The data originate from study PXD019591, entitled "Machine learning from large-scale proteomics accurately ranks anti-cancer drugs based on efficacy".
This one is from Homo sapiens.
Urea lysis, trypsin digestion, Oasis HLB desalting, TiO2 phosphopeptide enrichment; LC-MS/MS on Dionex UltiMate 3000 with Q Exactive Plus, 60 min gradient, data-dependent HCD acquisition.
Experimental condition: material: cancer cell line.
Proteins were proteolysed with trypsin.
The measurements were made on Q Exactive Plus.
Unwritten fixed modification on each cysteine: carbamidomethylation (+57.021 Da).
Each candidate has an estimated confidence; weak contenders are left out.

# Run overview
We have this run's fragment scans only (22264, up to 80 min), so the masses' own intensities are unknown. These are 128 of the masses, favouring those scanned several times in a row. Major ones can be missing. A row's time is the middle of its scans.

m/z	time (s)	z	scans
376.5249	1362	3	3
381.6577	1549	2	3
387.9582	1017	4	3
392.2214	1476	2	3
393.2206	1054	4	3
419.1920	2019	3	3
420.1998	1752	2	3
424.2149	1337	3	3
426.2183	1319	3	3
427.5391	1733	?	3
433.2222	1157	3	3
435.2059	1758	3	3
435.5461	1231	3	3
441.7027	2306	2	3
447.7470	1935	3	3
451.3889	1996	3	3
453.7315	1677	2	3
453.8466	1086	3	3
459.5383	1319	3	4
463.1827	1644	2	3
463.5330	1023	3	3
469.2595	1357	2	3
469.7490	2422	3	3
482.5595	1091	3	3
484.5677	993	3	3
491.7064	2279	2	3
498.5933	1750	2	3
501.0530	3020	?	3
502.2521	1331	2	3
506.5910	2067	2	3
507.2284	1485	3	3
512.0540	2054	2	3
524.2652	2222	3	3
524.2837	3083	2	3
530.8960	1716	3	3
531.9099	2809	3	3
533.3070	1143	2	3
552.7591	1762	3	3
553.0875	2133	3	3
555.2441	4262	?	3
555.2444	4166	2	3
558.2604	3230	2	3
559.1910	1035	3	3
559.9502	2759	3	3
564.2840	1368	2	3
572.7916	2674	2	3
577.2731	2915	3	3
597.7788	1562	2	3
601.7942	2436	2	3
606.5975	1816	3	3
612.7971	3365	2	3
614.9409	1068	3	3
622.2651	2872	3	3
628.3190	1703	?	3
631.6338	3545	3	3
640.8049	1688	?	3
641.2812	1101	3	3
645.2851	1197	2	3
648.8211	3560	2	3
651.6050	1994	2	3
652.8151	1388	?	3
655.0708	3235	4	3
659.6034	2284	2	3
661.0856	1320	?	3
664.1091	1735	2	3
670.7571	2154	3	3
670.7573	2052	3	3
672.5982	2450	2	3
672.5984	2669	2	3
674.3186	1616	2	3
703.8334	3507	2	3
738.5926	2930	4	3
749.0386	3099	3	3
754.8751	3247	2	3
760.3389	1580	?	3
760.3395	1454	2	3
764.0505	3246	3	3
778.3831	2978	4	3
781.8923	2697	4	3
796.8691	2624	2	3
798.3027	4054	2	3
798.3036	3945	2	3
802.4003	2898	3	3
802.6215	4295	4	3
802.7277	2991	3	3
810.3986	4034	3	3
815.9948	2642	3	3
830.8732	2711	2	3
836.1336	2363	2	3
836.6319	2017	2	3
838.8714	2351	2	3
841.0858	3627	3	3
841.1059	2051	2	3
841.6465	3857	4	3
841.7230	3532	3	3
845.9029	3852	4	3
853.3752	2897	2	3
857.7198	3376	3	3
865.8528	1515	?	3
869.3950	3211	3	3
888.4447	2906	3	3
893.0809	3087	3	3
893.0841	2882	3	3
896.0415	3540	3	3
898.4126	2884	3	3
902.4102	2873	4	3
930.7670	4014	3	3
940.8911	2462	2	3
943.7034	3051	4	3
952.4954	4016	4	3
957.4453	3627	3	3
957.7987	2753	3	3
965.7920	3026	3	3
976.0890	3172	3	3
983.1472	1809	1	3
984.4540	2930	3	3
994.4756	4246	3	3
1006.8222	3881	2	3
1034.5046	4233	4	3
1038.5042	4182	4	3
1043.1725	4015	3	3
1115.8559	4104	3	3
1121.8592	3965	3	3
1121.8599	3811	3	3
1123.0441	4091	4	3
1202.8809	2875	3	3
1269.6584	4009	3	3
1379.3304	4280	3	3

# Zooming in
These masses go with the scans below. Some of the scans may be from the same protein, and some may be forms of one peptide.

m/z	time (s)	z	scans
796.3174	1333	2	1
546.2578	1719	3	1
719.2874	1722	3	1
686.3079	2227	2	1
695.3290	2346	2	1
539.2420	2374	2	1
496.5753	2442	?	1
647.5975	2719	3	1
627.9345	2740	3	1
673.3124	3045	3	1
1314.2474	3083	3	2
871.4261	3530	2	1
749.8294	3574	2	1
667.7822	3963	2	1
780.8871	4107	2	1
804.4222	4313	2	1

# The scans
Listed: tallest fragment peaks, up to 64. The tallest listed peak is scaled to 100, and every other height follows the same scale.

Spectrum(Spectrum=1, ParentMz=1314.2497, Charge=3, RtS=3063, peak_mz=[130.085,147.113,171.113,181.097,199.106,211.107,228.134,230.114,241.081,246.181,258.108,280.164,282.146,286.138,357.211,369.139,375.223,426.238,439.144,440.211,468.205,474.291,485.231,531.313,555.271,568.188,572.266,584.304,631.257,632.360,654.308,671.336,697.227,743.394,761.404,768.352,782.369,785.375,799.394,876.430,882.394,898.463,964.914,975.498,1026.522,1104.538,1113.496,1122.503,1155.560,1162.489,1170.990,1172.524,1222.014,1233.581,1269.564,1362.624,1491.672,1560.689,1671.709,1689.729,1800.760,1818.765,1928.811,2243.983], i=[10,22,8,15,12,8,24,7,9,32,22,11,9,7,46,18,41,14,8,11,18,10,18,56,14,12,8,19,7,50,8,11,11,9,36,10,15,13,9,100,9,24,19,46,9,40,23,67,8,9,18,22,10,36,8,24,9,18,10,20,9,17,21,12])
Ranking:
1. VQGEAVSNIQENTQTPTVQEES(+79.97)EEEEVDETGVEVK, 95%
Source protein: Nascent polypeptide-associated complex subunit alpha (NACA, Q13765)
Peak labels: y1 147.11, y2 246.18, y3 375.22, y4 474.29, y5 531.31, y6 632.36, y7 761.40, y8 876.43, y9 975.50, y10 1104.54, y11 1233.58, y12 1362.62, y13 1491.67, y21 2+ 1222.01, b2 228.13, b5 485.23, b6 584.30, b7 671.34, b8 785.38, b9 898.46, b10 1026.52, b11 1155.56, y1-NH3 130.09, y3-H2O 357.21, y7-H2O 743.39, y14-H3PO4 1560.69, y15-H3PO4 1689.73, y16-H3PO4 1818.77, y20-H3PO4 2243.98, y20-H3PO4 2+ 1122.50, y20-H2O 2+ 1162.49, b2-NH3 211.11, b5-NH3 468.21, b7-NH3 654.31, b8-NH3 768.35, AV internal 171.11, TP-H2O internal 181.10, TP internal 199.11, TQ internal 230.11, QE internal 258.11, GVE internal 286.14

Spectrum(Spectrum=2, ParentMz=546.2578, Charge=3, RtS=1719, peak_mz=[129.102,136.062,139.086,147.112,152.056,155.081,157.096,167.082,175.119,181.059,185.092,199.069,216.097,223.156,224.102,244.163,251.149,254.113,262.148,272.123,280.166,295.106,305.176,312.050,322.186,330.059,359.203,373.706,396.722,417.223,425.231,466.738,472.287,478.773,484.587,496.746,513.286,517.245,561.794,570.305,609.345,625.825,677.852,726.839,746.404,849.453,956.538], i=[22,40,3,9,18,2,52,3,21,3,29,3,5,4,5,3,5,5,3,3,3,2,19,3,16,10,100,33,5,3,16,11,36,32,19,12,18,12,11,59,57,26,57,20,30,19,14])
Ranking:
1. SPSQNS(+79.97)PIHHIPSR, 99%
Source protein: Bcl-2-associated transcription factor 1 (BCLAF1, Q9NYF8)
Peak labels: y1 175.12, y2 262.15, y3 359.20, y4 472.29, y5 609.35, y5 2+ 305.18, y6 746.40, y6 2+ 373.71, y8 956.54, y8 2+ 478.77, y12 2+ 726.84, y13 3+ 517.25, b2 185.09, b3 272.12, y9-H3PO4 2+ 513.29, y10-H3PO4 2+ 570.31, y12-H3PO4 2+ 677.85, b2-H2O 167.08, b3-H2O 254.11, a2 157.10, SQ internal 216.10, IH-CO internal 223.16, IH internal 251.15

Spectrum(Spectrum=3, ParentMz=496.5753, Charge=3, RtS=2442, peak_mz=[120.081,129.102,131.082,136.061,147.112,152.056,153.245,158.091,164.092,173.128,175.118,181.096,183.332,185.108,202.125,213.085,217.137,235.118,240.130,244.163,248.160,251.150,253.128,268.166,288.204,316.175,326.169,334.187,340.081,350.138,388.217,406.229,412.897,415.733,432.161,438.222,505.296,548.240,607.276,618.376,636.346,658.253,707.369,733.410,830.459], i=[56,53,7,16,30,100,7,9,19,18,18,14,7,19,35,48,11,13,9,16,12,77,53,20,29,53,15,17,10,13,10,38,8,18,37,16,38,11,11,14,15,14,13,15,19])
Ranking:
1. HLT(+79.97)PEPDIVASTK, 99%
Source protein: WD repeat-containing protein 44 (WDR44, Q5JSH3)
Peak labels: y1 147.11, y2 248.16, y4 406.23, y5 505.30, y6 618.38, y7 733.41, y8 830.46, y8 2+ 415.73, b2 251.15, b3 432.16, b5 658.25, y1-H2O 129.10, y4-H2O 388.22, b3-H3PO4 334.19, PDI internal 326.17

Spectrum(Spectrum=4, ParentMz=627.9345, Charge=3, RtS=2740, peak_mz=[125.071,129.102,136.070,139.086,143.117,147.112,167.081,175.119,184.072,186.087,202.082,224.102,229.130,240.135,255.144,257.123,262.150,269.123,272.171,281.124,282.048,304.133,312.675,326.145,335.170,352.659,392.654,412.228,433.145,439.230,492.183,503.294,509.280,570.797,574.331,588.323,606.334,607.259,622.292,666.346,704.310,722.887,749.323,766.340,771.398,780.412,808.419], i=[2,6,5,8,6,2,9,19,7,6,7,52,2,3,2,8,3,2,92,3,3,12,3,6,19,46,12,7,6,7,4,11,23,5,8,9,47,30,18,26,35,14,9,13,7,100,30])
Ranking:
1. NS(+79.97)PNNISGISNPPGT(+79.97)PR, 90%
2. NSPNNIS(+79.97)GISNPPGT(+79.97)PR, 5%
Source protein: Single-stranded DNA-binding protein 3 (SSBP3, Q9BWW4)
Peak labels (top candidate): y1 175.12, y2 272.17, y5 607.26, y5 2+ 304.13, y6 704.31, y6 2+ 352.66, b2 282.05, y2-NH3 255.14, y4-H3PO4 412.23, y5-H3PO4 509.28, y6-H3PO4 606.33, b2-H3PO4 184.07, b3-H3PO4 281.12, b6-H3PO4 622.29, b8-H3PO4 766.34, SN internal 202.08, PNN internal 326.15, PPGT(+79.97) internal 433.15, PNNI internal 439.23

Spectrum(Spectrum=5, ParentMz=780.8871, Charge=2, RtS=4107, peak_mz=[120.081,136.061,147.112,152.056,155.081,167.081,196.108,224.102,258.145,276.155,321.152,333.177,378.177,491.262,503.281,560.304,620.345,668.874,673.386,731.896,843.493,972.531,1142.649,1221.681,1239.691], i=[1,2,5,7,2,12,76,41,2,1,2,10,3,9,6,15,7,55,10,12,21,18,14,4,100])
Ranking:
1. GS(+79.97)PPGLEGLLGGIGEK, 99%
Source protein: Chromosome transmission fidelity protein 18 homolog (CHTF18, Q8WVB6)
Peak labels: y1 147.11, y2 276.16, y3 333.18, y5 503.28, y6 560.30, y7 673.39, y9 843.49, y10 972.53, y12 1142.65, y13 1239.69, y13 2+ 620.35, y14 2+ 668.87, y2-H2O 258.15, y13-H2O 1221.68, b3-H3PO4 224.10, b4-H3PO4 321.15, b5-H3PO4 378.18, b6-H3PO4 491.26, prec-H3PO4 2+ 731.90, PG internal 155.08

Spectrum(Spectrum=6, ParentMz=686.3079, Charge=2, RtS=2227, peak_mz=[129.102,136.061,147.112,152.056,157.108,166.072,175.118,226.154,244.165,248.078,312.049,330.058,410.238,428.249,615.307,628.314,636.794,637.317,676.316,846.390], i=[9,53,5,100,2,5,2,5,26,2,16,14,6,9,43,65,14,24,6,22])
Ranking:
1. RGPSFMTS(+79.97)PSPK, 75%
2. RGPSFMT(+79.97)SPSPK, 10%
Source protein: Claspin (CLSPN, Q9HAW4)
Peak labels (top candidate): y1 147.11, y2 244.17, y4 428.25, b6 676.32, y1-H2O 129.10, y2-H2O 226.15, y4-H2O 410.24, b8-H3PO4 846.39, prec-H3PO4 2+ 637.32

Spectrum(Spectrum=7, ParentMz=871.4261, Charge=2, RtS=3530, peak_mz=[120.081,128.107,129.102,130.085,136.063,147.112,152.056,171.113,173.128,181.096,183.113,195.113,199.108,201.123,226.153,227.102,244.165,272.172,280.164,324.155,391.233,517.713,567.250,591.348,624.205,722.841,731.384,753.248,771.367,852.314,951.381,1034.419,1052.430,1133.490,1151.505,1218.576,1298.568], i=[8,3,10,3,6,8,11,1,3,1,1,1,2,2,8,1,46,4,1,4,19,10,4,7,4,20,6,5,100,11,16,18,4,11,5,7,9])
Ranking:
1. VTPPEGY(+79.97)EVVTVFPK, 99%
Source protein: PDZ and LIM domain protein 1 (PDLIM1, O00151)
Peak labels: y1 147.11, y2 244.17, y3 391.23, y5 591.35, y10 1218.58, y12 2+ 722.84, y13 2+ 771.37, b2 201.12, b9 1052.43, b10 1151.51, y1-H2O 129.10, y1-NH3 130.09, y2-H2O 226.15, b2-H2O 183.11, b3-H2O 280.16, b9-H2O 1034.42, b10-H2O 1133.49, a2 173.13, TP-CO internal 171.11, TP-H2O internal 181.10, PP internal 195.11, TP internal 199.11, PE internal 227.10, PPE internal 324.16, PPEGY(+79.97) internal 624.21, PPEGY(+79.97)E internal 753.25, imm(F) 120.08

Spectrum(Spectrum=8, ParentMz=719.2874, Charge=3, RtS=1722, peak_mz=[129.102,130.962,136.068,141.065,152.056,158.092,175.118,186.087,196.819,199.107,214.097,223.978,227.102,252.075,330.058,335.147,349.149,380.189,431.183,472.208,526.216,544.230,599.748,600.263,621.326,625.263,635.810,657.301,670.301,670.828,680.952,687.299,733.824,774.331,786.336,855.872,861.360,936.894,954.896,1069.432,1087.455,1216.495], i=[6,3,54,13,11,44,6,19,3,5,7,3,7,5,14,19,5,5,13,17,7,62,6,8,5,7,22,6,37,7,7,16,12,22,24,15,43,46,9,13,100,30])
Ranking:
1. NAYSS(+79.97)SHLEPESSSQHCR, 35%
2. NAYS(+79.97)SSHLEPESSSQHCR, 35%
3. NAYSSS(+79.97)HLEPESSSQHCR, 25%
Source protein: FERM domain-containing protein 4B (FRMD4B, Q9Y2L6)
Peak labels (top candidate): y1 175.12, y2 335.15, y3 472.21, y4 600.26, y5 687.30, y6 774.33, y7 861.36, y7 2+ 431.18, y9 1087.46, y9 2+ 544.23, y10 1216.50, y12 2+ 733.82, b2 186.09, b3 349.15, y9-H2O 1069.43, y10-H2O 2+ 599.75, y16-H3PO4 2+ 936.89, a2 158.09, EP-CO internal 199.11, EP internal 227.10, HLE internal 380.19

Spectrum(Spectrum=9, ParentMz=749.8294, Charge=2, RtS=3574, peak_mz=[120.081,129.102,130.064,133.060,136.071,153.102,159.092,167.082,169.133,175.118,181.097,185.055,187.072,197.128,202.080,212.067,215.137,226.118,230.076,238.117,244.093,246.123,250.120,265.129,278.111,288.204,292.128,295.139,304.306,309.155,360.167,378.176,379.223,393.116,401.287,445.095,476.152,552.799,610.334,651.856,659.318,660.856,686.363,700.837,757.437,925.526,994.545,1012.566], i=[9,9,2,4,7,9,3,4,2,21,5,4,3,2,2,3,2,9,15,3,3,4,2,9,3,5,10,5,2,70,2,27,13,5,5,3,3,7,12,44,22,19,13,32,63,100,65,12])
Ranking:
1. T(+79.97)PQS(+79.97)PAPCVLLR, 99%
Source protein: FH1/FH2 domain-containing protein 1 (FHOD1, Q9Y613)
Peak labels: y1 175.12, y2 288.20, y3 401.29, y6 757.44, y6 2+ 379.22, y8 925.53, y11 2+ 659.32, y9-H3PO4 994.55, y11-H3PO4 2+ 610.33, b2-H3PO4 181.10, b3-H3PO4 309.16, b4-H3PO4 476.15, prec-H3PO4 2+ 700.84, PQ internal 226.12, PQS(+79.97) internal 393.12

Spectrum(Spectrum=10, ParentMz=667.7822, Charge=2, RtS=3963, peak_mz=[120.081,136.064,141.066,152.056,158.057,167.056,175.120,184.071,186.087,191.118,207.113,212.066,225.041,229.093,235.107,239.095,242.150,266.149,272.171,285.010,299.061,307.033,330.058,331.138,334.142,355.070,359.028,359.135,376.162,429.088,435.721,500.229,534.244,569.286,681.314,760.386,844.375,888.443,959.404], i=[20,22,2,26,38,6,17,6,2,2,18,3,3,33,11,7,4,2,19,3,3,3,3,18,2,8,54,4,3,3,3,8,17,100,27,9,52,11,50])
Ranking:
1. (+43.01)-NAFDYFNNMR, 85%
Source protein: WD repeat-containing protein 44 (WDR44, Q5JSH3)
Peak labels: y1 175.12, y4 534.24, y5 681.31, y6 844.38, y7 959.40, b1 158.06, b2 229.09, b3 376.16, b2-NH3 212.07, b3-NH3 359.14, AFD internal 334.14, imm(F) 120.08

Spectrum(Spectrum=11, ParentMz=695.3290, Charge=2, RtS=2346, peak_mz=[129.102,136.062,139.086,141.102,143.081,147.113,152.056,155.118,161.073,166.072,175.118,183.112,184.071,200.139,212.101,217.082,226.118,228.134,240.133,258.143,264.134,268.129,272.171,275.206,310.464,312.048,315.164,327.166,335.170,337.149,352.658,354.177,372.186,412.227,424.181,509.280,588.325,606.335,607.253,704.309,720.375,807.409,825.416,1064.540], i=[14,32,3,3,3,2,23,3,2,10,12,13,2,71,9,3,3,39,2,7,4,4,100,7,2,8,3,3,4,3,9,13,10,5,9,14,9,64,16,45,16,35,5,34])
Against scan 4, the neutral mass is about 492.14 Da lighter. Recurring here: scan 4's y1, y2, y5, y6 and y6 2+.
Ranking:
1. NISGISNPPGT(+79.97)PR, 99%
Source protein: Single-stranded DNA-binding protein 3 (SSBP3, Q9BWW4)
Peak labels: y1 175.12, y2 272.17, y5 607.25, y6 704.31, y6 2+ 352.66, b2 228.13, b3 315.16, b4 372.19, y4-H3PO4 412.23, y5-H3PO4 509.28, y6-H3PO4 606.34, y7-H3PO4 720.38, y8-H3PO4 807.41, y11-H3PO4 1064.54, b4-H2O 354.18, a2 200.14, NP internal 212.10, ISG-H2O internal 240.13, ISG internal 258.14

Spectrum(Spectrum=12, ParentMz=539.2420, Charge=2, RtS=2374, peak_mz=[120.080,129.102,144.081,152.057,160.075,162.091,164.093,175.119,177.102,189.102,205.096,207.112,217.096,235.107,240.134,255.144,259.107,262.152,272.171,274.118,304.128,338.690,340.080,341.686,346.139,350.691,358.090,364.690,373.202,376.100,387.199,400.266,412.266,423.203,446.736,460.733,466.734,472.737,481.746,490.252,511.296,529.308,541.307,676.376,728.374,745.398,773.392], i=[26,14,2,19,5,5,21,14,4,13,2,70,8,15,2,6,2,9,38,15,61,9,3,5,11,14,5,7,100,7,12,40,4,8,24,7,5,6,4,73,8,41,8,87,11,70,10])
Ranking:
1. SFS(+79.97)FEKPR, 99%
Source protein: SH3 domain-binding protein 2 (SH3BP2, P78314)
Peak labels: y1 175.12, y2 272.17, y3 400.27, y4 529.31, y5 676.38, y5 2+ 338.69, b2 235.11, y2-NH3 255.14, y4-H2O 511.30, y6-H3PO4 745.40, y6-H3PO4 2+ 373.20, y7-H3PO4 2+ 446.74, b2-H2O 217.10, b3-H3PO4 304.13, a2 207.11, prec-H3PO4 2+ 490.25, imm(F) 120.08

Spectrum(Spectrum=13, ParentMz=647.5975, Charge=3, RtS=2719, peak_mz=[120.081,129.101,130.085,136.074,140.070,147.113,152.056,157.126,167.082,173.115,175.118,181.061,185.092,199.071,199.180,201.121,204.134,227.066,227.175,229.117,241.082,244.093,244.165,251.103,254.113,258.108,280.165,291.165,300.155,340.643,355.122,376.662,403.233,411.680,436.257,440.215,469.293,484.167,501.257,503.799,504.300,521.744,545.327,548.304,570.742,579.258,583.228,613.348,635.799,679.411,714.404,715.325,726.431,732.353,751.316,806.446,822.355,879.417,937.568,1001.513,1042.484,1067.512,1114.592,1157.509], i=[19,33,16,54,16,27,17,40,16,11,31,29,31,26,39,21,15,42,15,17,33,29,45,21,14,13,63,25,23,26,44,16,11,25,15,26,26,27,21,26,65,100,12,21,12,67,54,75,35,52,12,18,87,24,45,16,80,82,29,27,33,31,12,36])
Ranking:
1. EDQEALDYFS(+79.97)DKESGK, 95%
Source protein: Bcl-2-associated transcription factor 1 (BCLAF1, Q9NYF8)
Peak labels: y1 147.11, y2 204.13, y3 291.17, y5 548.30, y1-H2O 129.10, y1-NH3 130.09, y7-H3PO4 732.35, y8-H3PO4 879.42, y8-H3PO4 2+ 440.22, y9-H3PO4 1042.48, y9-H3PO4 2+ 521.74, y10-H3PO4 1157.51, y10-H3PO4 2+ 579.26, y11-H3PO4 2+ 635.80, b2-H2O 227.07, b3-H2O 355.12, b4-H2O 484.17, ALD internal 300.16, imm(F) 120.08, imm(Y) 136.07

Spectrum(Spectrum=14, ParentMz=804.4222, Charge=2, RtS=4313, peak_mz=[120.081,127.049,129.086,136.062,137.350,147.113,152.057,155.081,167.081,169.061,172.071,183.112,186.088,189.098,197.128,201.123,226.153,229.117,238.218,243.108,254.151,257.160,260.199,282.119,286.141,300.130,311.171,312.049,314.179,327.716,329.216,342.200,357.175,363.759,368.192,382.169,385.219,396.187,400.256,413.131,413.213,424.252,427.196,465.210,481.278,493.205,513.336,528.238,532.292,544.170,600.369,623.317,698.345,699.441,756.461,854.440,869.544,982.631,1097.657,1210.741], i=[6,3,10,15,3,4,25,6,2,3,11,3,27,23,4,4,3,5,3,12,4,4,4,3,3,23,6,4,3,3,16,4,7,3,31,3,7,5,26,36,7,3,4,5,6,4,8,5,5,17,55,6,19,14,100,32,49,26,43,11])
Ranking:
1. GGGQLDLLGVSLAS(+79.97)LK, 99%
Source protein: Chromosome transmission fidelity protein 18 homolog (CHTF18, Q8WVB6)
Peak labels: y1 147.11, y2 260.20, y3 427.20, y6 698.35, y8 854.44, b3 172.07, b4 300.13, b5 413.21, b6 528.24, y3-H3PO4 329.22, y4-H3PO4 400.26, y5-H3PO4 513.34, y6-H3PO4 600.37, y7-H3PO4 699.44, y8-H3PO4 756.46, y9-H3PO4 869.54, y10-H3PO4 982.63, y10-NH3 2+ 532.29, y11-H3PO4 1097.66, y12-H3PO4 1210.74, b4-H2O 282.12, b5-NH3 396.19, b7-H2O 623.32, a5 385.22, SL-H2O internal 183.11, GQ internal 186.09, SL internal 201.12, LD internal 229.12, GGQ internal 243.11, LDL internal 342.20, QLD internal 357.18, LAS(+79.97)L internal 465.21

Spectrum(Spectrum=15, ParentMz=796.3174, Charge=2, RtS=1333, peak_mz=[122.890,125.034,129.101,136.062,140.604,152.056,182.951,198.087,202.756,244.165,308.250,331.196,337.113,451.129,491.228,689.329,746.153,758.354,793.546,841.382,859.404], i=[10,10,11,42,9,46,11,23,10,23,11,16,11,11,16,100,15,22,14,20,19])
Ranking:
1. GSASSGSTTS(+79.97)PTCSPK, 90%
Source protein: Sterile alpha motif domain-containing protein 14 (SAMD14, Q8IZD0)
Peak labels: y2 244.17, y3 331.20, y4 491.23, y6 689.33, y1-H2O 129.10, y7-H3PO4 758.35, y8-H3PO4 859.40, b3-H2O 198.09

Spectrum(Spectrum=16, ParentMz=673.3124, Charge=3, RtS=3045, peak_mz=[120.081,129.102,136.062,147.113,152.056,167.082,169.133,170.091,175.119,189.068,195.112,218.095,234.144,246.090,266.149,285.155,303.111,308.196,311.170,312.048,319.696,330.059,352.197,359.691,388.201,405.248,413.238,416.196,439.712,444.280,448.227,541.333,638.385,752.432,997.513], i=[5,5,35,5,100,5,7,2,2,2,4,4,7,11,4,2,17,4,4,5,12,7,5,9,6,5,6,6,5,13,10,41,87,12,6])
Ranking:
1. MGNLQNS(+79.97)PVNMNPPPLSK, 99%
Source protein: Nuclear receptor coactivator 2 (NCOA2, Q15596)
Peak labels: y1 147.11, y2 234.14, y4 444.28, y5 541.33, y6 638.39, y6 2+ 319.70, y7 752.43, y9 997.51, b2 189.07, b3 303.11, b4 416.20, y1-H2O 129.10, a4 388.20, PP internal 195.11, NM-CO internal 218.10, NM internal 246.09, GNL internal 285.16, PPL internal 308.20, PVN internal 311.17, PPPL internal 405.25

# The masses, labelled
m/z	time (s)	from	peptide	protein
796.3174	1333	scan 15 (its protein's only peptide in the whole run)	GSASSGSTTS(+79.97)PTCSPK	SAMD14 (rests on one peptide)
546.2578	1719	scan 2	SPSQNS(+79.97)PIHHIPSR	BCLAF1
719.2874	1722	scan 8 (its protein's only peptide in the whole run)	NAYSS(+79.97)SHLEPESSSQHCR (site uncertain)	FRMD4B (rests on one peptide)
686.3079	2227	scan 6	RGPSFMTS(+79.97)PSPK (site uncertain)	CLSPN
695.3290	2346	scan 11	NISGISNPPGT(+79.97)PR	SSBP3
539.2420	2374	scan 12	SFS(+79.97)FEKPR	SH3BP2
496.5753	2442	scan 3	HLT(+79.97)PEPDIVASTK	WDR44
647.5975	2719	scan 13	EDQEALDYFS(+79.97)DKESGK	BCLAF1
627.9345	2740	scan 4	NS(+79.97)PNNISGISNPPGT(+79.97)PR (site uncertain)	SSBP3
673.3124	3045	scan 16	MGNLQNS(+79.97)PVNMNPPPLSK	NCOA2
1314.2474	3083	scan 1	VQGEAVSNIQENTQTPTVQEES(+79.97)EEEEVDETGVEVK	NACA
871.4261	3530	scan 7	VTPPEGY(+79.97)EVVTVFPK	PDLIM1
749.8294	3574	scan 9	T(+79.97)PQS(+79.97)PAPCVLLR	FHOD1
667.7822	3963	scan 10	(+43.01)-NAFDYFNNMR	WDR44
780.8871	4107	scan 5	GS(+79.97)PPGLEGLLGGIGEK	CHTF18
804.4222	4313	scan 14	GGGQLDLLGVSLAS(+79.97)LK	CHTF18

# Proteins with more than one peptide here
- Scans 2 and 13: 2 peptides of Bcl-2-associated transcription factor 1 (BCLAF1, Q9NYF8). These scans cover residues 285-298 and 376-391 of its 920 residues.
- Scans 3 and 10: 2 peptides of WD repeat-containing protein 44 (WDR44, Q5JSH3). These scans cover residues 217-229 and 542-551 of its 913 residues.
- Scans 4 and 11: 2 peptides of Single-stranded DNA-binding protein 3 (SSBP3, Q9BWW4). These scans cover residues 346-362 of its 388 residues.
- Scans 5 and 14: 2 peptides of Chromosome transmission fidelity protein 18 homolog (CHTF18, Q8WVB6). These scans cover residues 212-227 and 870-885 of its 975 residues.